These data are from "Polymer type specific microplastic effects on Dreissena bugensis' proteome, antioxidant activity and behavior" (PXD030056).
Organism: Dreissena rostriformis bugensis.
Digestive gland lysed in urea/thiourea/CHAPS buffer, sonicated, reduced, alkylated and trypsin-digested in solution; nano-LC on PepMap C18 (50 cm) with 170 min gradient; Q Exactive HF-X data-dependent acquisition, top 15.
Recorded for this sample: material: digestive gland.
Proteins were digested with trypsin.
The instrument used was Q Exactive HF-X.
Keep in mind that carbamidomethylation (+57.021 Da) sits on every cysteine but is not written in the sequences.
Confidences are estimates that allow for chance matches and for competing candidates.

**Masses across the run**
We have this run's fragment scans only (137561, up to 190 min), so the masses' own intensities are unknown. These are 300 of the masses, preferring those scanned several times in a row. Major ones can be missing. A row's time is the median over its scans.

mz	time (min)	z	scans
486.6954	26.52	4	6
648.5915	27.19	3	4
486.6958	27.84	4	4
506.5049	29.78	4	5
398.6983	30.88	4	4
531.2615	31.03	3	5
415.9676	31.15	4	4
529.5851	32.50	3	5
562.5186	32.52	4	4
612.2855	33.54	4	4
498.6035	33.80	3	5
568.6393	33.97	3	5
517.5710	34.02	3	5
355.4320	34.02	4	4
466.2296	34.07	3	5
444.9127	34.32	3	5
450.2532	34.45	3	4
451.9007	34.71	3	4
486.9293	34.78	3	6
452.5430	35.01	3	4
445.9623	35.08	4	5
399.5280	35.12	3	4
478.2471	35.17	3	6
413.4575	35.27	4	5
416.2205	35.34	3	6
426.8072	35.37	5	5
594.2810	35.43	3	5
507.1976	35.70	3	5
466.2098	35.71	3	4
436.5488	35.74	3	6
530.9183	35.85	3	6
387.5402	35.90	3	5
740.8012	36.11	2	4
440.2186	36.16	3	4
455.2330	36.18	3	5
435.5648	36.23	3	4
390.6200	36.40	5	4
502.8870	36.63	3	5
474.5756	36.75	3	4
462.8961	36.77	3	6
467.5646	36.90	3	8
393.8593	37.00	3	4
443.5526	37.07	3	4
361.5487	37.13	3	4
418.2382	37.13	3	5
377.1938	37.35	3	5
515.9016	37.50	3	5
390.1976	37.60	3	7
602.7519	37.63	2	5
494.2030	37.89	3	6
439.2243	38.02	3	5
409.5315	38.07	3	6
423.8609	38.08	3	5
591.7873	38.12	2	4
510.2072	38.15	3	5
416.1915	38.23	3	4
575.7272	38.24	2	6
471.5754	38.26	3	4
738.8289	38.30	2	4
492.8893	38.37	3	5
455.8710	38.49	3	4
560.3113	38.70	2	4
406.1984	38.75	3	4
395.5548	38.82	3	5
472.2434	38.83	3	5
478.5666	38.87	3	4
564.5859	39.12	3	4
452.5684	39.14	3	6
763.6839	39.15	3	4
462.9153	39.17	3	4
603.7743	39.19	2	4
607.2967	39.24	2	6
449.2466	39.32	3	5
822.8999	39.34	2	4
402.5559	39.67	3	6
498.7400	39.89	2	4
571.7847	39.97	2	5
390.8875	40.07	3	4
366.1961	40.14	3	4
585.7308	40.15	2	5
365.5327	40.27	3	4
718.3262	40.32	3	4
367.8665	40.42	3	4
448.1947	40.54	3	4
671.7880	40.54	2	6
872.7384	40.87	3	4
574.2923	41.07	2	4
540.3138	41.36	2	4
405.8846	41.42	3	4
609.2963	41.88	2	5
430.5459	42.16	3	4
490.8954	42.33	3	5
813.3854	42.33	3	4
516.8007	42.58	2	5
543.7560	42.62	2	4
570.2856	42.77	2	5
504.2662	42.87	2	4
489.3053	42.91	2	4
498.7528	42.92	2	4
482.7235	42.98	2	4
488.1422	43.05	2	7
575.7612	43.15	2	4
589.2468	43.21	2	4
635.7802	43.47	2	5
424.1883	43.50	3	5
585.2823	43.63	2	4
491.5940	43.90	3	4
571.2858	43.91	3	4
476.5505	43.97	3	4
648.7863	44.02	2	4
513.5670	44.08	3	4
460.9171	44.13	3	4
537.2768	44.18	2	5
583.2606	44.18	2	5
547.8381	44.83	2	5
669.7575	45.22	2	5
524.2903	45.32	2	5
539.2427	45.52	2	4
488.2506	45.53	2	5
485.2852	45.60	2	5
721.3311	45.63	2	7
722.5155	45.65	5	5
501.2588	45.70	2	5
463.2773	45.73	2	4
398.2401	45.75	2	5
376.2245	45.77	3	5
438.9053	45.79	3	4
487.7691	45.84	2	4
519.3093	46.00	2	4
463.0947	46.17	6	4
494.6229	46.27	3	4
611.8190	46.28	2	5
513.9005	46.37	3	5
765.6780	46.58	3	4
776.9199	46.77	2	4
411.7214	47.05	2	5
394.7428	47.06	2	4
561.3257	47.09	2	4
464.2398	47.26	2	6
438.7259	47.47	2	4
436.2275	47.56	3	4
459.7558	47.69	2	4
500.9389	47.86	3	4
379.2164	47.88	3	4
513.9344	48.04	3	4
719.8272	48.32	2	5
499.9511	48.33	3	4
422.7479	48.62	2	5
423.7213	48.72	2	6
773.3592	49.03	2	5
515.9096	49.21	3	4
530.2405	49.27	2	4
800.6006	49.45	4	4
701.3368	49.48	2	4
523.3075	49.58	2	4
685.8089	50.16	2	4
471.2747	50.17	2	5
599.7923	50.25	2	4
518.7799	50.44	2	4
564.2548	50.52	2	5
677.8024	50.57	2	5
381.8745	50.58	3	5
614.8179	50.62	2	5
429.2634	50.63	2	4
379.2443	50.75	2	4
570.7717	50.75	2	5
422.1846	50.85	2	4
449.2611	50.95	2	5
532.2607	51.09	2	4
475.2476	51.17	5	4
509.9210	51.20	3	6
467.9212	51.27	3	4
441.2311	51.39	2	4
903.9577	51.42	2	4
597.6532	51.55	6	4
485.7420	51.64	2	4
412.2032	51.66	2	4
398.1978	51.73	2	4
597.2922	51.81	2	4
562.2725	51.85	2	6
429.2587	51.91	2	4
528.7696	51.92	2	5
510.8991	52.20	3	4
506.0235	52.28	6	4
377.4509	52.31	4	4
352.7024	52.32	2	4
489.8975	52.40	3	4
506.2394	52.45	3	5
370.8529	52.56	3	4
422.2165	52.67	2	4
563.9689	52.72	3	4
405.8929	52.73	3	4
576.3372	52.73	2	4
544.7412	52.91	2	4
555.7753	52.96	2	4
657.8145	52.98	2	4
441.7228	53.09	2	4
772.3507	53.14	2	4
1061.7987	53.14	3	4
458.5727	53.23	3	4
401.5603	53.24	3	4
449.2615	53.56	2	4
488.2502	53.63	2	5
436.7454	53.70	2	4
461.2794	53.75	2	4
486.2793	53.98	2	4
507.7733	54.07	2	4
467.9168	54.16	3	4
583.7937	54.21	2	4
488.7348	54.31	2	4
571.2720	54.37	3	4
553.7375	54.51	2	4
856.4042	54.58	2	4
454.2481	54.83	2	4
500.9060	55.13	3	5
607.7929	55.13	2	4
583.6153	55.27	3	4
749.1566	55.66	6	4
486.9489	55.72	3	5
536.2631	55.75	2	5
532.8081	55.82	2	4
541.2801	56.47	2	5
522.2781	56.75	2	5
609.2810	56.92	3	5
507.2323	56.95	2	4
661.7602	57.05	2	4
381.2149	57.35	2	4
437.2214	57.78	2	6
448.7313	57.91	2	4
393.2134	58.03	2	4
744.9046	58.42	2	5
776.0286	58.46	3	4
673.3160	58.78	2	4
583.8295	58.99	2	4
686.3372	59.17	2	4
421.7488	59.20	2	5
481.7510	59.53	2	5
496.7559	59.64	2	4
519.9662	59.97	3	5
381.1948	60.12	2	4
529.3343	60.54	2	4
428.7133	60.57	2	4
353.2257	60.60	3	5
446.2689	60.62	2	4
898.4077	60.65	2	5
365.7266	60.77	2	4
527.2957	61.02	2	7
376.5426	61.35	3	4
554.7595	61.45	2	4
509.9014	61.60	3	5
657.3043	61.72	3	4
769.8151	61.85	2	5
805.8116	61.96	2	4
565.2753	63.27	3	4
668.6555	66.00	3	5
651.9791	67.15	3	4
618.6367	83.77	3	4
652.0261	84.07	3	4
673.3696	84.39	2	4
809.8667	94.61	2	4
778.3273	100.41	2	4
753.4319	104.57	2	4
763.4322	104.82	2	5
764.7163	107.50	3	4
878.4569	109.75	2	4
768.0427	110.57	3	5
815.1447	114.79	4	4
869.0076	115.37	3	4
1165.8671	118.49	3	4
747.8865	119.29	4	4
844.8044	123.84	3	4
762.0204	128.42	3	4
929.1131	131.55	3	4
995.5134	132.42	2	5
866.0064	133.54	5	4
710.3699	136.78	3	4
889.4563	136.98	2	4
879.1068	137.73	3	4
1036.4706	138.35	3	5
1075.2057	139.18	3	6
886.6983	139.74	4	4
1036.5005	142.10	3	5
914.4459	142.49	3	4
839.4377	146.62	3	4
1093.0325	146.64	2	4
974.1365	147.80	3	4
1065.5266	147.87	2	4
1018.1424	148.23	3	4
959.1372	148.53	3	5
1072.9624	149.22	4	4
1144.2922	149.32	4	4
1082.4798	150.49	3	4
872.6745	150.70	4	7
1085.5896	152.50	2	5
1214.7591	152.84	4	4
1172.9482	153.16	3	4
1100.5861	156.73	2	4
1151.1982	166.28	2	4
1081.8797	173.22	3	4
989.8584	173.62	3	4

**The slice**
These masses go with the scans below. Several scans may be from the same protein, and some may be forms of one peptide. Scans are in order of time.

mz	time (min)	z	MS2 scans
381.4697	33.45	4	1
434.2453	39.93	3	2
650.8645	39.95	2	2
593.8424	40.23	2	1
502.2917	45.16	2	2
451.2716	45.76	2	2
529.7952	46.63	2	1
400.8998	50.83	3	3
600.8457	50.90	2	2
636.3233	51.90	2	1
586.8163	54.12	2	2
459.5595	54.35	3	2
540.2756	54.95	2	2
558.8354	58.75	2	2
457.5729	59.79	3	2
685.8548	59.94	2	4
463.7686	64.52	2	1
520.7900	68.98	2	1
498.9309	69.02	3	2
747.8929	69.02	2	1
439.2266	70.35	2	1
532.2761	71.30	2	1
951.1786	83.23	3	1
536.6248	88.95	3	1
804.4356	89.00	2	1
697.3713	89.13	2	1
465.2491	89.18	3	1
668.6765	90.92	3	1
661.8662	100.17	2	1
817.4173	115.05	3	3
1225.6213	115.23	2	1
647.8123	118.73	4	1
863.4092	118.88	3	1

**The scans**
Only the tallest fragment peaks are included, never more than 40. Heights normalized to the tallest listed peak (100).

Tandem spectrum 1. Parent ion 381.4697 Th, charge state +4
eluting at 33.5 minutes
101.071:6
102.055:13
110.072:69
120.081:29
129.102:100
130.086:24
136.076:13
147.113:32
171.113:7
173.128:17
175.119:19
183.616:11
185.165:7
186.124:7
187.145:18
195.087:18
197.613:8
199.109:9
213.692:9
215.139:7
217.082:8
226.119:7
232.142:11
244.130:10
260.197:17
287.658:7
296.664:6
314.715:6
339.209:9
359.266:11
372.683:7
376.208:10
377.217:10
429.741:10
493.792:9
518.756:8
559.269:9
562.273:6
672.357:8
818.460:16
Ions assigned: 147.113: y1 +K; 260.197: y2 +L; 359.266: y3 +V; 818.460: y7; 377.217: y10+++ +PTI; 195.087: b2 +HG; 197.613: b4++ +KA; 296.664: b6++ +PT; 518.756: b10++; 129.102: y1-H2O; 130.086: y1-NH3; 376.208: b4-H2O; 287.658: b6-H2O++; 102.055: E immonium; 110.072: H immonium
Rank 1: HGKAPTISEDKVLK (99%)
Protein: Dolichyl-diphosphooligosaccharide--protein glycosyltransferase subunit 2 (DPMN_069810, A0A9D3YZQ2, Dreissena polymorpha)

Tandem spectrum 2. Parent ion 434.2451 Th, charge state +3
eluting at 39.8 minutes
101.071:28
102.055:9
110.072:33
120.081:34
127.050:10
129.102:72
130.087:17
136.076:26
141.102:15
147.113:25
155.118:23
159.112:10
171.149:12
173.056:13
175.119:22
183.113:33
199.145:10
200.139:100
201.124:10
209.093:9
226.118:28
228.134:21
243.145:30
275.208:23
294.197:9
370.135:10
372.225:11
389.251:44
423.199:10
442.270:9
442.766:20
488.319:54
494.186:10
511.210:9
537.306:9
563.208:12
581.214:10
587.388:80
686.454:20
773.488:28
Ions assigned: 147.113: y1 +K; 275.208: y2 +K; 389.251: y3 +N; 488.319: y4 +V; 587.388: y5 +V; 294.197: y5++; 686.454: y6 +V; 773.488: y7 +S; 537.306: y10++ +GDQ; 228.134: b2 +NL; 129.102: y1-H2O; 130.087: y1-NH3; 372.225: y3-NH3; 442.270: y8-H2O++; 442.766: y8-NH3++; 511.210: b5-NH3; 200.139: a2; 171.149: internal VV-CO; 173.056: internal GD; 199.145: internal VV; 243.145: internal NK; 101.071: Q immonium
Rank 1: NLGDQSVVVNKK (99%)
Protein: Dolichyl-diphosphooligosaccharide--protein glycosyltransferase subunit 2 (DPMN_069810, A0A9D3YZQ2, Dreissena polymorpha)

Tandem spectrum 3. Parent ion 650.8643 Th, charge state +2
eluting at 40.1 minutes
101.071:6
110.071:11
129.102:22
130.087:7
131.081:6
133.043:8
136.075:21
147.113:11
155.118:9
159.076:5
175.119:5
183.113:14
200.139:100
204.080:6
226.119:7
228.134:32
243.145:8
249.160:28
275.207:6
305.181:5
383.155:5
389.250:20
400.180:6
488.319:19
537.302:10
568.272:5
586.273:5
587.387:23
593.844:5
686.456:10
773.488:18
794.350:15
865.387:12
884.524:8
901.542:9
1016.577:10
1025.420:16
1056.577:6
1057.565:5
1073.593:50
Same neutral mass as scan 2, in a different charge state and at about the same time. Recurring here: that scan's y1, y2, y3, y4, y5, y6, y7 and y10++.
Ions assigned: 147.113: y1 +K; 275.207: y2 +K; 389.250: y3 +N; 488.319: y4 +V; 587.387: y5 +V; 686.456: y6 +V; 773.488: y7 +S; 901.542: y8 +Q; 1016.577: y9 +D; 1073.593: y10 +G; 537.302: y10++; 593.844: y11++ +L; 228.134: b2 +NL; 400.180: b4 +GD; 129.102: y1-H2O; 130.087: y1-NH3; 884.524: y8-NH3; 1056.577: y10-NH3; 383.155: b4-NH3; 200.139: a2; 243.145: internal NK; 101.071: Q immonium
Rank 1: NLGDQSVVVNKK (99%)
Protein: Dolichyl-diphosphooligosaccharide--protein glycosyltransferase subunit 2 (DPMN_069810, A0A9D3YZQ2, Dreissena polymorpha)

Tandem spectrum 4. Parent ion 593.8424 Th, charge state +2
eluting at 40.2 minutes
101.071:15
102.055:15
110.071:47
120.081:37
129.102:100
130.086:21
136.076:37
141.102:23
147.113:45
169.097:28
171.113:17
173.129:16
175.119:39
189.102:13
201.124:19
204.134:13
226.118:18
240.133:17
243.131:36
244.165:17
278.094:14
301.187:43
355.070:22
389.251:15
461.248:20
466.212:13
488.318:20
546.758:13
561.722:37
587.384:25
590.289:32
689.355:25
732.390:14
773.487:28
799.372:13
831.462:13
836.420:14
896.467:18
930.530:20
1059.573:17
Against scan 2, the neutral mass is about 114.04 Da lighter. The peaks in common include that scan's y1, y3, y4, y5 and y7.
Ions assigned: 147.113: y1 +K; 389.251: y3 +NK; 488.318: y4 +V; 587.384: y5 +V; 773.487: y7 +SV; 171.113: b2 +LG; 129.102: y1-H2O; 130.086: y1-NH3; 101.071: Q immonium
Rank 1: LGDQSVVVNKK (99%)
Protein: Dolichyl-diphosphooligosaccharide--protein glycosyltransferase subunit 2 (DPMN_069810, A0A9D3YZQ2, Dreissena polymorpha)

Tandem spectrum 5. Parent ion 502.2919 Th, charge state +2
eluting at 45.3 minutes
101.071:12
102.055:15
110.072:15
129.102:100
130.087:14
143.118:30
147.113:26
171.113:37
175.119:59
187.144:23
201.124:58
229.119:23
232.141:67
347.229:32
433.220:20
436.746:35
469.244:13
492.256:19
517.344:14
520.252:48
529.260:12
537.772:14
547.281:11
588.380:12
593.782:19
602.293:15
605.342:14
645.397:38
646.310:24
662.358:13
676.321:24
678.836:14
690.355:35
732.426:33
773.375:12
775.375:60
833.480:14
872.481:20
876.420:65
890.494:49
Ions assigned: 147.113: y1 +K; 347.229: y3 +TV; 645.397: y7; 732.426: y8 +S; 833.480: y9 +T; 890.494: y10 +G; 171.113: b2 +IG; 129.102: y1-H2O; 130.087: y1-NH3; 872.481: y10-H2O; 436.746: y10-H2O++; 469.244: b6-H2O; 143.118: a2
Rank 1: IGTSGAAVTVK (99%)
Protein: Dolichyl-diphosphooligosaccharide--protein glycosyltransferase subunit 2 (DPMN_069810, A0A9D3YZQ2, Dreissena polymorpha)

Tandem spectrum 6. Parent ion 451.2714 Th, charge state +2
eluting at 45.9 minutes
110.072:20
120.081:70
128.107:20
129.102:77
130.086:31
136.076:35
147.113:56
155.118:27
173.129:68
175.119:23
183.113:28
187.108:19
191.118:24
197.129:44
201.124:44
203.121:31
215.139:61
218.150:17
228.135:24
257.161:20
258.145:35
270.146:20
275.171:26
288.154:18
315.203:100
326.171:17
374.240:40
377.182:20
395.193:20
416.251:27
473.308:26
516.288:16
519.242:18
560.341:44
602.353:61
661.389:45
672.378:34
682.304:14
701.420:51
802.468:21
Ions assigned: 147.113: y1 +K; 218.150: y2 +A; 315.203: y3 +P; 416.251: y4 +T; 602.353: y6 +SV; 701.420: y7 +V; 802.468: y8 +T; 201.124: b2 +VT; 129.102: y1-H2O; 130.086: y1-NH3; 183.113: b2-H2O; 173.129: a2; 270.146: internal TPA; 288.154: internal TVS
Rank 1: VTVSVTPAK (99%)
Protein: Dolichyl-diphosphooligosaccharide--protein glycosyltransferase subunit 2 (DPMN_069810, A0A9D3YZQ2, Dreissena polymorpha)

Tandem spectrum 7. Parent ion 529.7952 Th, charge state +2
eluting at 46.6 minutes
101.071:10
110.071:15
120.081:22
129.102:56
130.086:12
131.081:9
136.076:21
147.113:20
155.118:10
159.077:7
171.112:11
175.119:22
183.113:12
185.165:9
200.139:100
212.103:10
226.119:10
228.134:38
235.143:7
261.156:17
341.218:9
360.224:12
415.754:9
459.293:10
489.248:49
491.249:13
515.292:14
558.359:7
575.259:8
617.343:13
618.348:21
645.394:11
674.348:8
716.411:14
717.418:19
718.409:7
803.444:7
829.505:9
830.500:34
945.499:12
Against scan 4, this peptide measures about 128.09 Da lighter. Recurring here: scan 4's b2 and y1. Shifted by that mass: scan 4's y3 to 261.156 (y2 here), y4 to 360.224 (y3 here), y5 to 459.293 (y4 here), y7 to 645.394 (y6 here).
Ions assigned: 147.113: y1 +K; 261.156: y2 +N; 360.224: y3 +V; 459.293: y4 +V; 558.359: y5 +V; 645.394: y6 +S; 945.499: y9 +GDQ; 171.112: b2 +LG; 129.102: y1-H2O; 130.086: y1-NH3; 101.071: Q immonium
Rank 1: LGDQSVVVNK (99%)
Protein: Dolichyl-diphosphooligosaccharide--protein glycosyltransferase subunit 2 (DPMN_069810, A0A9D3YZQ2, Dreissena polymorpha)

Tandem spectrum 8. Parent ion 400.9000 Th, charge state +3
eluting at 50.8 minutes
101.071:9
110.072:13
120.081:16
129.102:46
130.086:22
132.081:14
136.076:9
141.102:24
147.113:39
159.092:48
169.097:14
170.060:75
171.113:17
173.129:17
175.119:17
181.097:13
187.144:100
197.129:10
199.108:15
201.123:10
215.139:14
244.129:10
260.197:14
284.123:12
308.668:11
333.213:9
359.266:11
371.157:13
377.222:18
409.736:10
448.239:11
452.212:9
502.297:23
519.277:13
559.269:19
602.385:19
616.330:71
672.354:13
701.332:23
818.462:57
Relative to scan 1, this peptide measures about 322.17 Da lighter. The peaks in common include scan 1's y1, y2, y3, y7 and y10+++.
Ions assigned: 147.113: y1 +K; 260.197: y2 +L; 359.266: y3 +V; 602.385: y5 +DK; 818.462: y7 +SE; 409.736: y7++; 377.222: y10+++ +PTI; 169.097: b2 +AP; 129.102: y1-H2O; 130.086: y1-NH3; 519.277: b10-NH3++; 141.102: a2
Rank 1: APTISEDKVLK (99%)
Protein: Dolichyl-diphosphooligosaccharide--protein glycosyltransferase subunit 2 (DPMN_069810, A0A9D3YZQ2, Dreissena polymorpha)

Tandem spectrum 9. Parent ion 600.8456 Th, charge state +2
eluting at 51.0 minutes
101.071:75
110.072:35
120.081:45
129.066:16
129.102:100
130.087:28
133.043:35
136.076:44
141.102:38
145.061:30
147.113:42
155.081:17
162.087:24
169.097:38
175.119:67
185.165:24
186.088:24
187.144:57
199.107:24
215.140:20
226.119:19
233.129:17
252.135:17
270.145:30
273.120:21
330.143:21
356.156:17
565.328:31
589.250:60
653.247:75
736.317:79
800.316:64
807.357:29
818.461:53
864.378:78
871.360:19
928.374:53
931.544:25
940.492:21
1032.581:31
Same neutral mass as scan 8, in a different charge state and at about the same time. Shared peaks include scan 8's b2, y1 and y7.
Ions assigned: 147.113: y1 +K; 818.461: y7; 931.544: y8 +I; 565.328: y10++ +PT; 169.097: b2 +AP; 270.145: b3 +T; 129.102: y1-H2O; 130.087: y1-NH3; 252.135: b3-H2O; 141.102: a2
Rank 1: APTISEDKVLK (99%)
Protein: Dolichyl-diphosphooligosaccharide--protein glycosyltransferase subunit 2 (DPMN_069810, A0A9D3YZQ2, Dreissena polymorpha)

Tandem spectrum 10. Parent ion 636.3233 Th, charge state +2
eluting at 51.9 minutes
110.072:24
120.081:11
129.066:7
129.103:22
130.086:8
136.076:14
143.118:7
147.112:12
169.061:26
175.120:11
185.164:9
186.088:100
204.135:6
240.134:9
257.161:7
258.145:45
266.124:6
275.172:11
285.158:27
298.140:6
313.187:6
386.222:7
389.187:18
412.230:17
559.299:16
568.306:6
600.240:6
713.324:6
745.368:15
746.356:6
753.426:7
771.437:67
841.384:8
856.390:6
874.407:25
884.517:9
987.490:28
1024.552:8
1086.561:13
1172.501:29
Ions assigned: 147.112: y1 +K; 275.172: y2 +Q; 412.230: y3 +H; 559.299: y4 +F; 745.368: y6 +AD; 874.407: y7 +E; 987.490: y8 +L; 1086.561: y9 +V; 186.088: b2 +GQ; 285.158: b3 +V; 129.103: y1-H2O; 130.086: y1-NH3; 258.145: y2-NH3; 856.390: y7-H2O; 169.061: b2-NH3; 257.161: a3; 266.124: internal HQ; 110.072: H immonium; 120.081: F immonium
Rank 1: GQVLEADFHQK (99%)
Protein: Dolichyl-diphosphooligosaccharide--protein glycosyltransferase subunit 2 (DPMN_069810, A0A9D3YZQ2, Dreissena polymorpha)

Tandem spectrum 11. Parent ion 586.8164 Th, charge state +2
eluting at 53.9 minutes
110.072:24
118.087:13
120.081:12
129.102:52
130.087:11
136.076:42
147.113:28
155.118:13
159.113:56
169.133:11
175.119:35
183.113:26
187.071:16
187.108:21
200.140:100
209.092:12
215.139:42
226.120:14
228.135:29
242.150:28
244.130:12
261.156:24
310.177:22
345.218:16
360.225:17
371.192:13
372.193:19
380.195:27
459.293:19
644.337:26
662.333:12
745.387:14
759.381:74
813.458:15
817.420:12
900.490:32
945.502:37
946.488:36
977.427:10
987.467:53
Compared with scan 7, the neutral mass is about 114.04 Da heavier. Recurring here: scan 7's y1, y2, y3, y4 and y9.
Ions assigned: 147.113: y1 +K; 261.156: y2 +N; 360.225: y3 +V; 459.293: y4 +V; 945.502: y9; 228.135: b2 +NL; 129.102: y1-H2O; 130.087: y1-NH3; 244.130: y2-NH3; 200.140: a2
Rank 1: NLGDQSVVVNK (99%)
Protein: Dolichyl-diphosphooligosaccharide--protein glycosyltransferase subunit 2 (DPMN_069810, A0A9D3YZQ2, Dreissena polymorpha)

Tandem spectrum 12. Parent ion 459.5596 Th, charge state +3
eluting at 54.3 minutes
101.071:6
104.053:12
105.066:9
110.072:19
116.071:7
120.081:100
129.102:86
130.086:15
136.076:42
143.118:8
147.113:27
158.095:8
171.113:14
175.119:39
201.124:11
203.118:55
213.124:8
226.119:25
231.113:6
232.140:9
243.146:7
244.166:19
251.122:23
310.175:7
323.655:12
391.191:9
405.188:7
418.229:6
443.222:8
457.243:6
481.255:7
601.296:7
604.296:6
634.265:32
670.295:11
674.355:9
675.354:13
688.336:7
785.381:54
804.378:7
Ions assigned: 147.113: y1 +K; 310.175: y2 +Y; 457.243: y3 +F; 601.296: y5 +SG; 785.381: y7 +PS; 129.102: y1-H2O; 130.086: y1-NH3; 251.122: a2; 104.053: M immonium; 120.081: F immonium; 136.076: Y immonium
Rank 1: FMANKPSSGFYK (99%)
Protein: Dolichyl-diphosphooligosaccharide--protein glycosyltransferase subunit 2 (DPMN_069810, A0A9D3YZQ2, Dreissena polymorpha)

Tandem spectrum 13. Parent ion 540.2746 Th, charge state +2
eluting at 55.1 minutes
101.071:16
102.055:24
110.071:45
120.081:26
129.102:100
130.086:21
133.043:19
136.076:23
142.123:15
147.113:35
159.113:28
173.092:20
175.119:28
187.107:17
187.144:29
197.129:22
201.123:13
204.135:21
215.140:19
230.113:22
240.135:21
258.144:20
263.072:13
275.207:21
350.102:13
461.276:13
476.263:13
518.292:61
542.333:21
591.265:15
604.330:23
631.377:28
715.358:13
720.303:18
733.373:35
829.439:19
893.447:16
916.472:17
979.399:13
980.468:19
Ions assigned: 147.113: y1 +K; 204.135: y2 +G; 461.276: y5 +GSL; 518.292: y6 +G; 631.377: y7 +L; 893.447: y9 +DM(ox); 980.468: y10 +S; 187.107: b2 +VS; 129.102: y1-H2O; 130.086: y1-NH3; 829.439: y9-CH4SO; 916.472: y10-CH4SO; 159.113: a2; 240.135: internal GSL-H2O; 258.144: internal GSL; 350.102: internal SDM(ox)
Rank 1: VSDM(ox)LGGSLGK (99%)
Protein: Dolichyl-diphosphooligosaccharide--protein glycosyltransferase subunit 2 (DPMN_069810, A0A9D3YZQ2, Dreissena polymorpha)

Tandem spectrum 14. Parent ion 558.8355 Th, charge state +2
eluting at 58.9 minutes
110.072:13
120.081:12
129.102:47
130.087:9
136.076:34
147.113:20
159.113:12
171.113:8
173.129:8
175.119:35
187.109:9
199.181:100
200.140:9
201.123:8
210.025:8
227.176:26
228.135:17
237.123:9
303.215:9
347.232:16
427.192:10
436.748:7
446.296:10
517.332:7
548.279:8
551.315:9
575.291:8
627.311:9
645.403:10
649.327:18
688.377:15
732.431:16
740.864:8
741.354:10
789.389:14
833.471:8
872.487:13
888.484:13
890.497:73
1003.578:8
Relative to scan 5, this peptide measures about 113.09 Da heavier. Shared peaks include that scan's y1, y3, y7, y8, y9 and y10.
Ions assigned: 147.113: y1 +K; 347.232: y3 +TV; 446.296: y4 +V; 517.332: y5 +A; 645.403: y7 +GA; 732.431: y8 +S; 833.471: y9 +T; 890.497: y10 +G; 1003.578: y11 +I; 227.176: b2 +LI; 129.102: y1-H2O; 130.087: y1-NH3; 872.487: y10-H2O; 436.748: y10-H2O++; 199.181: a2; 171.113: internal IG; 173.129: internal VT-CO; 201.123: internal VT
Rank 1: LIGTSGAAVTVK (99%)
Protein: Dolichyl-diphosphooligosaccharide--protein glycosyltransferase subunit 2 (DPMN_069810, A0A9D3YZQ2, Dreissena polymorpha)

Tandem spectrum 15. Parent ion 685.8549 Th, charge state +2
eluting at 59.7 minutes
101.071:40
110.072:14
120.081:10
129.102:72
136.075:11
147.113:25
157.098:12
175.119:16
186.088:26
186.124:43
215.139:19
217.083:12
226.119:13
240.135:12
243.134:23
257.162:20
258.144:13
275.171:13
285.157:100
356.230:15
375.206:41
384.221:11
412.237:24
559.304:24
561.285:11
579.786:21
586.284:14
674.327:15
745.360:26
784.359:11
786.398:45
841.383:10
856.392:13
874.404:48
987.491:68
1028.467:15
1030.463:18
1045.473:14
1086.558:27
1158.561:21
Compared with scan 10, the neutral mass is about 99.06 Da heavier. Recurring here: that scan's y1, y2, y3, y4, y6, y7, y8 and y9. Moved by the same mass: that scan's b2 to 285.157 (b3 here), b3 to 384.221 (b4 here).
Ions assigned: 147.113: y1 +K; 275.171: y2 +Q; 412.237: y3 +H; 559.304: y4 +F; 674.327: y5 +D; 745.360: y6 +A; 874.404: y7 +E; 987.491: y8 +L; 1086.558: y9 +V; 157.098: b2 +VG; 285.157: b3 +Q; 384.221: b4 +V; 258.144: y2-NH3; 856.392: y7-H2O; 129.102: a2; 257.162: a3; 356.230: a4; 186.088: internal GQ; 215.139: internal LE-CO; 243.134: internal LE; 101.071: Q immonium; 110.072: H immonium; 120.081: F immonium
Rank 1: VGQVLEADFHQK (99%)
Protein: Dolichyl-diphosphooligosaccharide--protein glycosyltransferase subunit 2 (DPMN_069810, A0A9D3YZQ2, Dreissena polymorpha)

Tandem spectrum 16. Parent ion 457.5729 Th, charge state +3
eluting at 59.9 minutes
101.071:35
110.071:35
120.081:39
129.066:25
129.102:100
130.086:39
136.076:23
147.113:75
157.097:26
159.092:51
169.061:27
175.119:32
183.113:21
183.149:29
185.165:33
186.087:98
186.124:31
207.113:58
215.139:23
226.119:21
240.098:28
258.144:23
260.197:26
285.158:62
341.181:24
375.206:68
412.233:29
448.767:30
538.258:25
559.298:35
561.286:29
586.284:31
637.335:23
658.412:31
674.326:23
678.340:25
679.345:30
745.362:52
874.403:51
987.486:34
The same neutral mass as scan 15, at another charge and at about the same time. Shared peaks include scan 15's b3, y1, y3, y4, y5, y6, y7 and y8.
Ions assigned: 147.113: y1 +K; 412.233: y3 +HQ; 559.298: y4 +F; 674.326: y5 +D; 745.362: y6 +A; 874.403: y7 +E; 987.486: y8 +L; 157.097: b2 +VG; 285.158: b3 +Q; 130.086: y1-NH3; 258.144: y2-NH3; 129.102: a2; 186.087: internal GQ; 101.071: Q immonium; 110.071: H immonium; 120.081: F immonium
Rank 1: VGQVLEADFHQK (99%)
Protein: Dolichyl-diphosphooligosaccharide--protein glycosyltransferase subunit 2 (DPMN_069810, A0A9D3YZQ2, Dreissena polymorpha)

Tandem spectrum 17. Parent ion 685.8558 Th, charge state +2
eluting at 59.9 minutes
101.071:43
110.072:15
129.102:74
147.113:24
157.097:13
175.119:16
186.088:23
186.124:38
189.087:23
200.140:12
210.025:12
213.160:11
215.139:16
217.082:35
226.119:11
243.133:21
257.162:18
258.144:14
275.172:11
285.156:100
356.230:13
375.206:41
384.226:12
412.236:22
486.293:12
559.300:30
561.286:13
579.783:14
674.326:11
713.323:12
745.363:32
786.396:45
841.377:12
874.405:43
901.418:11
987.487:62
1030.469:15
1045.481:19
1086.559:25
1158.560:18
The same neutral mass as scan 16, in a different charge state and at about the same time. The peaks in common include scan 16's b3, y1, y3, y4, y5, y6, y7 and y8.
Ions assigned: 147.113: y1 +K; 275.172: y2 +Q; 412.236: y3 +H; 559.300: y4 +F; 674.326: y5 +D; 745.363: y6 +A; 874.405: y7 +E; 987.487: y8 +L; 1086.559: y9 +V; 157.097: b2 +VG; 285.156: b3 +Q; 384.226: b4 +V; 258.144: y2-NH3; 129.102: a2; 257.162: a3; 356.230: a4; 186.088: internal GQ; 213.160: internal VL; 215.139: internal LE-CO; 243.133: internal LE; 101.071: Q immonium; 110.072: H immonium
Rank 1: VGQVLEADFHQK (99%)
Protein: Dolichyl-diphosphooligosaccharide--protein glycosyltransferase subunit 2 (DPMN_069810, A0A9D3YZQ2, Dreissena polymorpha)

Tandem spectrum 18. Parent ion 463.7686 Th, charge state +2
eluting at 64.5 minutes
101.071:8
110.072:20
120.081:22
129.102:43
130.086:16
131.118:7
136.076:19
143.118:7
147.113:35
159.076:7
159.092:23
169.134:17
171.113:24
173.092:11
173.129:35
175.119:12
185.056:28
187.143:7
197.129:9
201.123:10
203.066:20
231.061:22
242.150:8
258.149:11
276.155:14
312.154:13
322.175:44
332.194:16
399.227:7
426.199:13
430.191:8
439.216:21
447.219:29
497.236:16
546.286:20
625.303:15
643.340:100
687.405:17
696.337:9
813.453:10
Ions assigned: 147.113: y1 +K; 332.194: y3 +NA; 447.219: y4 +D; 546.286: y5 +V; 643.340: y6 +P; 322.175: y6++; 813.453: y8 +GL; 171.113: b2 +LG; 129.102: y1-H2O; 130.086: y1-NH3; 201.123: y2-NH3; 430.191: y4-NH3; 143.118: a2; 169.134: internal PV-CO; 197.129: internal PV; 312.154: internal PVD; 426.199: internal PVDN; 497.236: internal PVDNA
Rank 1: LGLPVDNAK (99%)
Protein: Dolichyl-diphosphooligosaccharide--protein glycosyltransferase subunit 2 (DPMN_069810, A0A9D3YZQ2, Dreissena polymorpha)

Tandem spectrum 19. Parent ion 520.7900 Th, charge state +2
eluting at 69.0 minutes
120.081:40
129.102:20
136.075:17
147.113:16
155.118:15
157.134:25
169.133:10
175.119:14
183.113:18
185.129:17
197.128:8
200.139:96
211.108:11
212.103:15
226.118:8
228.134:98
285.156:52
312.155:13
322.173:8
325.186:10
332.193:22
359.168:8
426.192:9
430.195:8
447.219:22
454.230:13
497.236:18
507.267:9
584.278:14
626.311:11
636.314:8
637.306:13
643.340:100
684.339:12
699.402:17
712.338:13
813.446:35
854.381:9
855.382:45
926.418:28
Relative to scan 18, the neutral mass is about 114.04 Da heavier. Shared peaks include that scan's y1, y3, y4, y6, y6++ and y8. Shifted by that mass: scan 18's b2 to 285.156 (b3 here).
Ions assigned: 147.113: y1 +K; 332.193: y3 +NA; 447.219: y4 +D; 643.340: y6 +PV; 322.173: y6++; 813.446: y8 +GL; 228.134: b2 +NL; 285.156: b3 +G; 129.102: y1-H2O; 430.195: y4-NH3; 626.311: y6-NH3; 211.108: b2-NH3; 200.139: a2; 169.133: internal PV-CO; 197.128: internal PV; 312.155: internal PVD; 497.236: internal PVDNA
Rank 1: NLGLPVDNAK (99%)
Protein: Dolichyl-diphosphooligosaccharide--protein glycosyltransferase subunit 2 (DPMN_069810, A0A9D3YZQ2, Dreissena polymorpha)

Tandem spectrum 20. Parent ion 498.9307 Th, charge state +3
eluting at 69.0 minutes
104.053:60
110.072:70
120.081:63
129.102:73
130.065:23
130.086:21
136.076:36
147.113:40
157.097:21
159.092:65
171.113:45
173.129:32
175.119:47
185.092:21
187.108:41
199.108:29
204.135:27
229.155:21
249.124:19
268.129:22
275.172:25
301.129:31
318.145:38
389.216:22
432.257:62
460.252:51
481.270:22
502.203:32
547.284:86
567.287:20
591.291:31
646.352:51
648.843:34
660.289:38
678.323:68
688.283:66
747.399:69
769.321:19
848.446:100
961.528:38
Ions assigned: 175.119: y1 +R; 432.257: y3 +KE; 547.284: y4 +D; 646.352: y5 +V; 747.399: y6 +T; 848.446: y7 +T; 961.528: y8 +L; 481.270: y8++; 648.843: y11++ +STF; 199.108: b2 +TP; 268.129: b3-H2O; 171.113: a2; 120.081: F immonium
Rank 1: TPSTFLTTVDKER (99%)
Protein: Dolichyl-diphosphooligosaccharide--protein glycosyltransferase subunit 2 (DPMN_069810, A0A9D3YZQ2, Dreissena polymorpha)

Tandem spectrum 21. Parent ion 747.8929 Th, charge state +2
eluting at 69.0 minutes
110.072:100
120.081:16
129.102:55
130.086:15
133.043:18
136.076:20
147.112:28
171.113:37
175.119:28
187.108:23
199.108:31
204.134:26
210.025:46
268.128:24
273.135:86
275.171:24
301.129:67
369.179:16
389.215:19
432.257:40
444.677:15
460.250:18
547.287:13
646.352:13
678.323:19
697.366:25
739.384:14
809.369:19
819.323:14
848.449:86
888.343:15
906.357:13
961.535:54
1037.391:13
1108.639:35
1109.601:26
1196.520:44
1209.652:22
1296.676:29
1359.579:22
Same neutral mass as scan 20, at another charge and at about the same time. Shared peaks include scan 20's b2, y1, y3, y4, y5, y7 and y8.
Ions assigned: 175.119: y1 +R; 432.257: y3 +KE; 547.287: y4 +D; 646.352: y5 +V; 848.449: y7 +TT; 961.535: y8 +L; 1209.652: y10 +TF; 1296.676: y11 +S; 697.366: y12++ +P; 199.108: b2 +TP; 268.128: b3-H2O; 369.179: b4-H2O; 171.113: a2; 739.384: prec-NH3++; 120.081: F immonium
Rank 1: TPSTFLTTVDKER (99%)
Protein: Dolichyl-diphosphooligosaccharide--protein glycosyltransferase subunit 2 (DPMN_069810, A0A9D3YZQ2, Dreissena polymorpha)

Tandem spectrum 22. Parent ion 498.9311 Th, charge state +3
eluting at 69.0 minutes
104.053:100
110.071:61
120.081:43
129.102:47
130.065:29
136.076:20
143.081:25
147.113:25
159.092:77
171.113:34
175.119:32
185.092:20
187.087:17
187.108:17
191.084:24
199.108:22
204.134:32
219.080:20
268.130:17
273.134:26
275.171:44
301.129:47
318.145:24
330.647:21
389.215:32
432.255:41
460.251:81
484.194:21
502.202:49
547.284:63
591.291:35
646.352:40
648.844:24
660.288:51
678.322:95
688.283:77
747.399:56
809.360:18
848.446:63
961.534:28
The same neutral mass as scan 21, in a different charge state and at about the same time. Recurring here: that scan's b2, y1, y3, y4, y5, y7 and y8.
Ions assigned: 175.119: y1 +R; 432.255: y3 +KE; 547.284: y4 +D; 646.352: y5 +V; 747.399: y6 +T; 848.446: y7 +T; 961.534: y8 +L; 648.844: y11++ +STF; 199.108: b2 +TP; 268.130: b3-H2O; 171.113: a2; 120.081: F immonium
Rank 1: TPSTFLTTVDKER (99%)
Protein: Dolichyl-diphosphooligosaccharide--protein glycosyltransferase subunit 2 (DPMN_069810, A0A9D3YZQ2, Dreissena polymorpha)

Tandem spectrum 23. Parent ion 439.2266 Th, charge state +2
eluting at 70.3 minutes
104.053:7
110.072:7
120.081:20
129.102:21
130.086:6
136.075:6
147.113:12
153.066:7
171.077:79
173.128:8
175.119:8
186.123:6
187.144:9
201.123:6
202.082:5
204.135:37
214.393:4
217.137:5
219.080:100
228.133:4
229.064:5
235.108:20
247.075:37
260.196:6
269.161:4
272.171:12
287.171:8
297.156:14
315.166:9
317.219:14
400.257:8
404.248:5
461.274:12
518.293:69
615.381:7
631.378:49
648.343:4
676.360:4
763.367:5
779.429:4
Against scan 13, this peptide measures about 202.10 Da lighter. Shared peaks include scan 13's y1, y2, y5, y6 and y7.
Ions assigned: 147.113: y1 +K; 204.135: y2 +G; 317.219: y3 +L; 404.248: y4 +S; 461.274: y5 +G; 518.293: y6 +G; 631.378: y7 +L; 247.075: b2 +DM; 129.102: y1-H2O; 130.086: y1-NH3; 186.123: y2-H2O; 229.064: b2-H2O; 219.080: a2; 173.128: internal SL-CO; 201.123: internal SL; 202.082: internal GGS; 228.133: internal LGG; 315.166: internal LGGS; 104.053: M immonium
Rank 1: DMLGGSLGK (99%)
Protein: Dolichyl-diphosphooligosaccharide--protein glycosyltransferase subunit 2 (DPMN_069810, A0A9D3YZQ2, Dreissena polymorpha)

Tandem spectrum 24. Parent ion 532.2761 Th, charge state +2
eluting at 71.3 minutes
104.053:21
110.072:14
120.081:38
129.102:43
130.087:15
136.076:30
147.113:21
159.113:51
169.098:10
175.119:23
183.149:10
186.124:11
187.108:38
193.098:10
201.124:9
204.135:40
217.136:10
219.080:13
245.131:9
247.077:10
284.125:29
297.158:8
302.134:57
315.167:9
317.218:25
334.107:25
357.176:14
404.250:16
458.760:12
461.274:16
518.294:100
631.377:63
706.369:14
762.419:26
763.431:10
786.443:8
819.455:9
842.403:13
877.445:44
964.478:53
Against scan 13, this peptide measures about 16.00 Da lighter. Shared peaks include that scan's b2, y1, y2, y5, y6 and y7. Shifted by that mass: scan 13's y9 to 877.445, y10 to 964.478.
Ions assigned: 147.113: y1 +K; 204.135: y2 +G; 317.218: y3 +L; 404.250: y4 +S; 461.274: y5 +G; 518.294: y6 +G; 631.377: y7 +L; 762.419: y8 +M; 877.445: y9 +D; 964.478: y10 +S; 187.108: b2 +VS; 302.134: b3 +D; 129.102: y1-H2O; 130.087: y1-NH3; 186.124: y2-H2O; 169.098: b2-H2O; 284.125: b3-H2O; 842.403: b9-H2O; 159.113: a2; 201.124: internal SL; 217.136: internal ML-CO; 219.080: internal DM-CO; 245.131: internal ML; 247.077: internal DM; 315.167: internal LGGS; 334.107: internal SDM; 104.053: M immonium
Rank 1: VSDMLGGSLGK (99%)
Protein: Dolichyl-diphosphooligosaccharide--protein glycosyltransferase subunit 2 (DPMN_069810, A0A9D3YZQ2, Dreissena polymorpha)

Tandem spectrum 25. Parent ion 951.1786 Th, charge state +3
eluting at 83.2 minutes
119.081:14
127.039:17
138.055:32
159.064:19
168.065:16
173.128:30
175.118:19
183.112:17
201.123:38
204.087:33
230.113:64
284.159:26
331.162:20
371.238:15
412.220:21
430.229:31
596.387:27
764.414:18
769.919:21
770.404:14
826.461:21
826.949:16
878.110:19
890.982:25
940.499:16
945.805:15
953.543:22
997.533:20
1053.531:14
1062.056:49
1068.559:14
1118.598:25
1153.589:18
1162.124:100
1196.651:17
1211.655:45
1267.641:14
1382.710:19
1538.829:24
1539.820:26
Ions assigned: -
Rank 1: no reliable match

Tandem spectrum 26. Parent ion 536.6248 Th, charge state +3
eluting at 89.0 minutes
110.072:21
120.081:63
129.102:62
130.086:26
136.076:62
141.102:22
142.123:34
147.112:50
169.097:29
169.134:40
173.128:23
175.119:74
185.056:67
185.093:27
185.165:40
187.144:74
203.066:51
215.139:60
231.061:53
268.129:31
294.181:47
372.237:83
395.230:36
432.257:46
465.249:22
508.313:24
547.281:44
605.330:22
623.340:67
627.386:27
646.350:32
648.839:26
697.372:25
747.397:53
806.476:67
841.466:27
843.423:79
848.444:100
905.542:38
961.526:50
Relative to scan 22, the neutral mass is about 113.08 Da heavier. The peaks in common include scan 22's y1, y3, y4, y5, y6, y7, y8 and y11++.
Ions assigned: 175.119: y1 +R; 432.257: y3 +KE; 547.281: y4 +D; 646.350: y5 +V; 747.397: y6 +T; 848.444: y7 +T; 961.526: y8 +L; 605.330: y10++ +TF; 648.839: y11++ +S; 697.372: y12++ +P; 465.249: y12+++; 215.139: b2 +LT; 294.181: b3-H2O; 187.144: a2; 120.081: F immonium
Rank 1: LTPSTFLTTVDKER (99%)
Protein: Dolichyl-diphosphooligosaccharide--protein glycosyltransferase subunit 2 (DPMN_069810, A0A9D3YZQ2, Dreissena polymorpha)

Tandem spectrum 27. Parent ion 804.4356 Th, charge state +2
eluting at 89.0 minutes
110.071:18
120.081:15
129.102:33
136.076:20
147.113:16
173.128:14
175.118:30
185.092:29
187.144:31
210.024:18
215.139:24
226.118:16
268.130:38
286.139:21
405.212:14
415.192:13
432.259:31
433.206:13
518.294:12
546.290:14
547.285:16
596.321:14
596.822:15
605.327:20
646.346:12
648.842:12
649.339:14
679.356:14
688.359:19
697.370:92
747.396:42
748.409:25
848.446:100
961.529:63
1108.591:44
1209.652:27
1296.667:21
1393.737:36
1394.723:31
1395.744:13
The same neutral mass as scan 26, in a different charge state and at about the same time. Shared peaks include scan 26's y4, y5, y6, y7, y8, y10++, y11++ and y12++.
Ions assigned: 175.118: y1 +R; 432.259: y3 +KE; 547.285: y4 +D; 646.346: y5 +V; 747.396: y6 +T; 848.446: y7 +T; 961.529: y8 +L; 1108.591: y9 +F; 1209.652: y10 +T; 605.327: y10++; 1296.667: y11 +S; 648.842: y11++; 1393.737: y12 +P; 697.370: y12++; 215.139: b2 +LT; 546.290: y9-NH3++; 596.321: y10-H2O++; 596.822: y10-NH3++; 688.359: y12-H2O++; 187.144: a2; 185.092: internal PS; 268.130: internal TPS-H2O; 286.139: internal TPS; 433.206: internal PSTF; 120.081: F immonium; 649.339: y11++ 13C
Rank 1: LTPSTFLTTVDKER (99%)
Protein: Dolichyl-diphosphooligosaccharide--protein glycosyltransferase subunit 2 (DPMN_069810, A0A9D3YZQ2, Dreissena polymorpha)

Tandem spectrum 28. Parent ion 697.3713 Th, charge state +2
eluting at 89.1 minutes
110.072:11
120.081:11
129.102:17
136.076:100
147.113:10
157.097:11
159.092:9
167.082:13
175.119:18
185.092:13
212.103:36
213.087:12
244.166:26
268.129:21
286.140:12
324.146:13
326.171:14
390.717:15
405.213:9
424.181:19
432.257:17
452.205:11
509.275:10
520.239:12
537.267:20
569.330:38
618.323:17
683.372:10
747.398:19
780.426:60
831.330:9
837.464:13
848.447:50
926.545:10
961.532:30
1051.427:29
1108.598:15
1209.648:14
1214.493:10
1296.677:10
Relative to scan 20, the neutral mass is about 101.04 Da lighter. The peaks in common include that scan's y1, y3, y6, y7 and y8.
Ions assigned: 175.119: y1 +R; 432.257: y3 +KE; 747.398: y6 +TVD; 848.447: y7 +T; 961.532: y8 +L; 1108.598: y9 +F; 1209.648: y10 +T; 1296.677: y11 +S; 185.092: b2 +PS; 286.140: b3 +T; 167.082: b2-H2O; 268.129: b3-H2O; 157.097: a2; 120.081: F immonium
Rank 1: PSTFLTTVDKER (99%)
Protein: Dolichyl-diphosphooligosaccharide--protein glycosyltransferase subunit 2 (DPMN_069810, A0A9D3YZQ2, Dreissena polymorpha)

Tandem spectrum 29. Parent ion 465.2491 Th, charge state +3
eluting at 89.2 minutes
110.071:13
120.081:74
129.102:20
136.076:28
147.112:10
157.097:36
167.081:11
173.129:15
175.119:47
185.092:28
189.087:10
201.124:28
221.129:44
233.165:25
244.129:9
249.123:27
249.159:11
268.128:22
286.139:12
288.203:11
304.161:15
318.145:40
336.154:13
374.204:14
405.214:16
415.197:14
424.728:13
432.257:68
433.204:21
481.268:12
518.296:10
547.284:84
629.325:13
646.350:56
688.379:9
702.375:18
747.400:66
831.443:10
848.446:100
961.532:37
The same neutral mass as scan 28, at another charge and at about the same time. Recurring here: that scan's b2, b3, y1, y3, y6, y7 and y8.
Ions assigned: 175.119: y1 +R; 304.161: y2 +E; 432.257: y3 +K; 547.284: y4 +D; 646.350: y5 +V; 747.400: y6 +T; 374.204: y6++; 848.446: y7 +T; 424.728: y7++; 961.532: y8 +L; 481.268: y8++; 185.092: b2 +PS; 286.139: b3 +T; 433.204: b4 +F; 167.081: b2-H2O; 268.128: b3-H2O; 415.197: b4-H2O; 629.325: b6-H2O; 157.097: a2; 405.214: a4; 173.129: internal TV-CO; 189.087: internal ST; 201.124: internal TV; 221.129: internal TF-CO; 244.129: internal DK; 249.123: internal TF; 318.145: internal STF-H2O; 336.154: internal STF; 120.081: F immonium
Rank 1: PSTFLTTVDKER (99%)
Protein: Dolichyl-diphosphooligosaccharide--protein glycosyltransferase subunit 2 (DPMN_069810, A0A9D3YZQ2, Dreissena polymorpha)

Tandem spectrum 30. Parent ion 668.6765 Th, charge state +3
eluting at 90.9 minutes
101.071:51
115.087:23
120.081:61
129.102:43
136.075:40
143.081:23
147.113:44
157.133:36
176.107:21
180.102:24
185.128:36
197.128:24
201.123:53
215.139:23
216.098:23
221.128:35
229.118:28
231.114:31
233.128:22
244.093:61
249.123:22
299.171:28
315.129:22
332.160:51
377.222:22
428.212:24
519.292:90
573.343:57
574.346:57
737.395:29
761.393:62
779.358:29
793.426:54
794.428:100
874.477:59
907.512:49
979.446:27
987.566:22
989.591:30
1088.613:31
Ions assigned: 147.113: y1 +K; 737.395: y14++; 143.081: b2 +AA; 129.102: y1-H2O; 779.358: b15-NH3++; 115.087: a2; 101.071: Q immonium; 136.075: Y immonium
Rank 1: AAQPYTDAANAHYSILGLK (55%) or something else (45%)
Protein: Dolichyl-diphosphooligosaccharide--protein glycosyltransferase subunit 2 (DPMN_069810, A0A9D3YZQ2, Dreissena polymorpha), if the peptide is right

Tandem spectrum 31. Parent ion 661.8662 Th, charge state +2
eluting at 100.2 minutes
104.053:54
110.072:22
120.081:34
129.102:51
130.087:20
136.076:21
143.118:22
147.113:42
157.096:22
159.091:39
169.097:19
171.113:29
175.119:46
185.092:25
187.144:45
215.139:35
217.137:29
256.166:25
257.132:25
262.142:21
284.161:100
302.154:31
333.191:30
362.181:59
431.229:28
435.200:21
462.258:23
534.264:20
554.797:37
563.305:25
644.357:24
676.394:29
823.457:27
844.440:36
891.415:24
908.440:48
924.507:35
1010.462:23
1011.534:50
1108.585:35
Relative to scan 26, the neutral mass is about 285.13 Da lighter. Shared peaks include scan 26's b2. Moved by the same mass, divided by the ion's charge: that scan's y4 to 262.142 (y2 here), y6 to 462.258 (y4 here), y7 to 563.305 (y5 here), y8 to 676.394 (y6 here), y12++ to 554.797 (y10++ here).
Ions assigned: 147.113: y1 +K; 262.142: y2 +D; 462.258: y4 +TV; 563.305: y5 +T; 676.394: y6 +L; 823.457: y7 +F; 924.507: y8 +T; 1011.534: y9 +S; 1108.585: y10 +P; 554.797: y10++; 215.139: b2 +LT; 129.102: y1-H2O; 130.087: y1-NH3; 187.144: a2; 120.081: F immonium
Rank 1: LTPSTFLTTVDK (99%)
Protein: Dolichyl-diphosphooligosaccharide--protein glycosyltransferase subunit 2 (DPMN_069810, A0A9D3YZQ2, Dreissena polymorpha)

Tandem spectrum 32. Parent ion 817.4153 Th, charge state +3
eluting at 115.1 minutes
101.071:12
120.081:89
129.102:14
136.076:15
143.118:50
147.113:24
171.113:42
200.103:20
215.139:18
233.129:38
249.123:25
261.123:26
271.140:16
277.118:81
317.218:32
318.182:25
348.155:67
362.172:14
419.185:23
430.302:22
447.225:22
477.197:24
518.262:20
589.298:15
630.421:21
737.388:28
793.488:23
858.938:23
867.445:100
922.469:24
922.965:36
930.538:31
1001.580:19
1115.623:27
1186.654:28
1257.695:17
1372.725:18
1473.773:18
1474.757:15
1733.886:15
Ions assigned: 147.113: y1 +K; 317.218: y3 +GL; 430.302: y4 +L; 630.421: y6 +SI; 793.488: y7 +Y; 930.538: y8 +H; 1001.580: y9 +A; 1115.623: y10 +N; 1186.654: y11 +A; 1257.695: y12 +A; 1372.725: y13 +D; 1473.773: y14 +T; 737.388: y14++; 1733.886: y16 +PY; 867.445: y16++; 171.113: b2 +AV; 318.182: b3 +F; 447.225: b4 +E; 518.262: b5 +A; 589.298: b6 +A; 129.102: y1-H2O; 858.938: y16-NH3++; 922.469: y17-H2O++; 922.965: y17-NH3++; 143.118: a2; 200.103: internal AQ; 233.129: internal PY-CO; 249.123: internal FE-CO; 261.123: internal PY; 271.140: internal AAQ; 277.118: internal FE; 348.155: internal FEA; 362.172: internal PYT; 477.197: internal PYTD; 101.071: Q immonium; 120.081: F immonium; 136.076: Y immonium
Rank 1: AVFEAAQPYTDAANAHYSILGLK (99%)
Protein: Dolichyl-diphosphooligosaccharide--protein glycosyltransferase subunit 2 (DPMN_069810, A0A9D3YZQ2, Dreissena polymorpha)

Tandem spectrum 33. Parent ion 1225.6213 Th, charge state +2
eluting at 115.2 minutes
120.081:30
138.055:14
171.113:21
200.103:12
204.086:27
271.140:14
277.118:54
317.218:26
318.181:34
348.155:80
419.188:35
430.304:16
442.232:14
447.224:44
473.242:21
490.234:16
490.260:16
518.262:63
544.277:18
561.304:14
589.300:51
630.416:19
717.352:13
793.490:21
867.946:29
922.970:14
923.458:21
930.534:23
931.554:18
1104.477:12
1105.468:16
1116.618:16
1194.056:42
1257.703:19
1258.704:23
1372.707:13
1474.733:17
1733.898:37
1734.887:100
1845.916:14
The same neutral mass as scan 32, at another charge and at about the same time. Shared peaks include scan 32's y3, y4, y6, y7, y8, y12, y13 and y16.
Ions assigned: 317.218: y3 +GLK; 430.304: y4 +L; 630.416: y6 +SI; 793.490: y7 +Y; 930.534: y8 +H; 1257.703: y12; 1372.707: y13 +D; 1733.898: y16 +PYT; 171.113: b2 +AV; 318.181: b3 +F; 447.224: b4 +E; 518.262: b5 +A; 589.300: b6 +A; 717.352: b7 +Q; 922.970: y17-NH3++; 561.304: a6; 200.103: internal AQ; 271.140: internal AAQ; 277.118: internal FE; 348.155: internal FEA; 490.234: internal QPYT; 120.081: F immonium; 1258.704: y12 13C
Rank 1: AVFEAAQPYTDAANAHYSILGLK (99%)
Protein: Dolichyl-diphosphooligosaccharide--protein glycosyltransferase subunit 2 (DPMN_069810, A0A9D3YZQ2, Dreissena polymorpha)

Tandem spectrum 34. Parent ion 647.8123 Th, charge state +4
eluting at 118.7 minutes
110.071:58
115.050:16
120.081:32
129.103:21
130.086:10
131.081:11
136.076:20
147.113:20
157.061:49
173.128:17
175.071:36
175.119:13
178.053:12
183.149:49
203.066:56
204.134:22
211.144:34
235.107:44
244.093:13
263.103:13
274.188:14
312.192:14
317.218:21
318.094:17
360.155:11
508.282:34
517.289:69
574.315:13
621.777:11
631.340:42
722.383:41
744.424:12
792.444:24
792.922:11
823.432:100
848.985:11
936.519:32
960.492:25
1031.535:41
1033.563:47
Ions assigned: 147.113: y1 +K; 204.134: y2 +G; 317.218: y3 +L; 574.315: y6 +GAE; 631.340: y7 +G; 744.424: y8 +I; 203.066: b2 +SD; 318.094: b3 +D; 129.103: y1-H2O; 130.086: y1-NH3; 175.071: a2; 110.071: H immonium; 120.081: F immonium; 136.076: Y immonium
Rank 1: SDDSPLSHSYAFHVATEIGGAELGK (90%)
Protein: Dolichyl-diphosphooligosaccharide--protein glycosyltransferase subunit 2 (DPMN_069810, A0A9D3YZQ2, Dreissena polymorpha)
Apparently also in the isolation window: DFPLTGYVEVR, 2+, precursor 648.33. Ions: 175.119: y1; 263.103: b2; 274.188: y2; 360.155: b3; 722.383: y6; 823.432: y7; 936.519: y8; 1033.563: y9

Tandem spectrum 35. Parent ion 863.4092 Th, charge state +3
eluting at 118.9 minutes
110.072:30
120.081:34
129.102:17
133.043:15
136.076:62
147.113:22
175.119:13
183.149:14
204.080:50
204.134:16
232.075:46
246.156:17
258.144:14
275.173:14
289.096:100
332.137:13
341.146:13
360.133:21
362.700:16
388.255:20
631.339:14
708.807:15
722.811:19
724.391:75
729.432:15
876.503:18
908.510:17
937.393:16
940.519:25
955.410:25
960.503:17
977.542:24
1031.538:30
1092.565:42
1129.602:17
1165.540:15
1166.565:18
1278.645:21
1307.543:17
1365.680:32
Same neutral mass as scan 34, at another charge and at about the same time. The peaks in common include scan 34's y1, y2 and y7.
Ions assigned: 147.113: y1 +K; 204.134: y2 +G; 631.339: y7; 1092.565: y21++; 1307.543: b12; 722.811: b13++ +H; 129.102: y1-H2O; 110.072: H immonium; 120.081: F immonium; 136.076: Y immonium
Rank 1: SDDSPLSHSYAFHVATEIGGAELGK (90%)
Protein: Dolichyl-diphosphooligosaccharide--protein glycosyltransferase subunit 2 (DPMN_069810, A0A9D3YZQ2, Dreissena polymorpha)

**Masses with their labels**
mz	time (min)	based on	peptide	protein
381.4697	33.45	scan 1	HGKAPTISEDKVLK	Dolichyl-diphosphooligosaccharide--protein glycosyltransferase subunit 2 (A0A9D3YZQ2)
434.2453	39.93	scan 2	NLGDQSVVVNKK	Dolichyl-diphosphooligosaccharide--protein glycosyltransferase subunit 2 (A0A9D3YZQ2)
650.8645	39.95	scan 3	NLGDQSVVVNKK	Dolichyl-diphosphooligosaccharide--protein glycosyltransferase subunit 2 (A0A9D3YZQ2)
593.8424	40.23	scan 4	LGDQSVVVNKK	Dolichyl-diphosphooligosaccharide--protein glycosyltransferase subunit 2 (A0A9D3YZQ2)
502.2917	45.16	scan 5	IGTSGAAVTVK	Dolichyl-diphosphooligosaccharide--protein glycosyltransferase subunit 2 (A0A9D3YZQ2)
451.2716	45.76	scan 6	VTVSVTPAK	Dolichyl-diphosphooligosaccharide--protein glycosyltransferase subunit 2 (A0A9D3YZQ2)
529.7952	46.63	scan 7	LGDQSVVVNK	Dolichyl-diphosphooligosaccharide--protein glycosyltransferase subunit 2 (A0A9D3YZQ2)
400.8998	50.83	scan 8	APTISEDKVLK	Dolichyl-diphosphooligosaccharide--protein glycosyltransferase subunit 2 (A0A9D3YZQ2)
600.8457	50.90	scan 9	APTISEDKVLK	Dolichyl-diphosphooligosaccharide--protein glycosyltransferase subunit 2 (A0A9D3YZQ2)
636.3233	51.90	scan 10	GQVLEADFHQK	Dolichyl-diphosphooligosaccharide--protein glycosyltransferase subunit 2 (A0A9D3YZQ2)
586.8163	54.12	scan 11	NLGDQSVVVNK	Dolichyl-diphosphooligosaccharide--protein glycosyltransferase subunit 2 (A0A9D3YZQ2)
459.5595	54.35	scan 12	FMANKPSSGFYK	Dolichyl-diphosphooligosaccharide--protein glycosyltransferase subunit 2 (A0A9D3YZQ2)
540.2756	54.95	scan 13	VSDM(ox)LGGSLGK	Dolichyl-diphosphooligosaccharide--protein glycosyltransferase subunit 2 (A0A9D3YZQ2)
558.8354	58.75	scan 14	LIGTSGAAVTVK	Dolichyl-diphosphooligosaccharide--protein glycosyltransferase subunit 2 (A0A9D3YZQ2)
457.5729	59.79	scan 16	VGQVLEADFHQK	Dolichyl-diphosphooligosaccharide--protein glycosyltransferase subunit 2 (A0A9D3YZQ2)
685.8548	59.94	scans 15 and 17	VGQVLEADFHQK	Dolichyl-diphosphooligosaccharide--protein glycosyltransferase subunit 2 (A0A9D3YZQ2)
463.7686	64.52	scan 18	LGLPVDNAK	Dolichyl-diphosphooligosaccharide--protein glycosyltransferase subunit 2 (A0A9D3YZQ2)
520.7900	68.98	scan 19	NLGLPVDNAK	Dolichyl-diphosphooligosaccharide--protein glycosyltransferase subunit 2 (A0A9D3YZQ2)
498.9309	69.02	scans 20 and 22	TPSTFLTTVDKER	Dolichyl-diphosphooligosaccharide--protein glycosyltransferase subunit 2 (A0A9D3YZQ2)
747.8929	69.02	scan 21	TPSTFLTTVDKER	Dolichyl-diphosphooligosaccharide--protein glycosyltransferase subunit 2 (A0A9D3YZQ2)
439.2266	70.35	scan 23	DMLGGSLGK	Dolichyl-diphosphooligosaccharide--protein glycosyltransferase subunit 2 (A0A9D3YZQ2)
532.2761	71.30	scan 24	VSDMLGGSLGK	Dolichyl-diphosphooligosaccharide--protein glycosyltransferase subunit 2 (A0A9D3YZQ2)
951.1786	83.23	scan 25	unlabelled	-
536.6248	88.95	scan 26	LTPSTFLTTVDKER	Dolichyl-diphosphooligosaccharide--protein glycosyltransferase subunit 2 (A0A9D3YZQ2)
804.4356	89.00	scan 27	LTPSTFLTTVDKER	Dolichyl-diphosphooligosaccharide--protein glycosyltransferase subunit 2 (A0A9D3YZQ2)
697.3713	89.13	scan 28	PSTFLTTVDKER	Dolichyl-diphosphooligosaccharide--protein glycosyltransferase subunit 2 (A0A9D3YZQ2)
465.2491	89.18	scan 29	PSTFLTTVDKER	Dolichyl-diphosphooligosaccharide--protein glycosyltransferase subunit 2 (A0A9D3YZQ2)
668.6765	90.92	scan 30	AAQPYTDAANAHYSILGLK (uncertain)	Dolichyl-diphosphooligosaccharide--protein glycosyltransferase subunit 2 (A0A9D3YZQ2), if the peptide is right
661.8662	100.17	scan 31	LTPSTFLTTVDK	Dolichyl-diphosphooligosaccharide--protein glycosyltransferase subunit 2 (A0A9D3YZQ2)
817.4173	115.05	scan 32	AVFEAAQPYTDAANAHYSILGLK	Dolichyl-diphosphooligosaccharide--protein glycosyltransferase subunit 2 (A0A9D3YZQ2)
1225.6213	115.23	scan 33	AVFEAAQPYTDAANAHYSILGLK	Dolichyl-diphosphooligosaccharide--protein glycosyltransferase subunit 2 (A0A9D3YZQ2)
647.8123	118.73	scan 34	SDDSPLSHSYAFHVATEIGGAELGK	Dolichyl-diphosphooligosaccharide--protein glycosyltransferase subunit 2 (A0A9D3YZQ2)
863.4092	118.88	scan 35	SDDSPLSHSYAFHVATEIGGAELGK	Dolichyl-diphosphooligosaccharide--protein glycosyltransferase subunit 2 (A0A9D3YZQ2)

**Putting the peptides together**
- Scans 1, 2, 3, 4, 5, 6, 7, 8, 9, 10, 11, 12, 13, 14, 15, 16, 17, 18, 19, 20, 21, 22, 23, 24, 26, 27, 28, 29, 31, 32, 33, 34 and 35: 22 peptides of Dolichyl-diphosphooligosaccharide--protein glycosyltransferase subunit 2 (DPMN_069810, A0A9D3YZQ2, Dreissena polymorpha). These scans cover residues 20-33, 36-58, 132-141, 152-176, 219-232, 289-299, 309-320, 335-355, 360-371 and 405-416 of its 501 residues. Scan 30 may belong here too.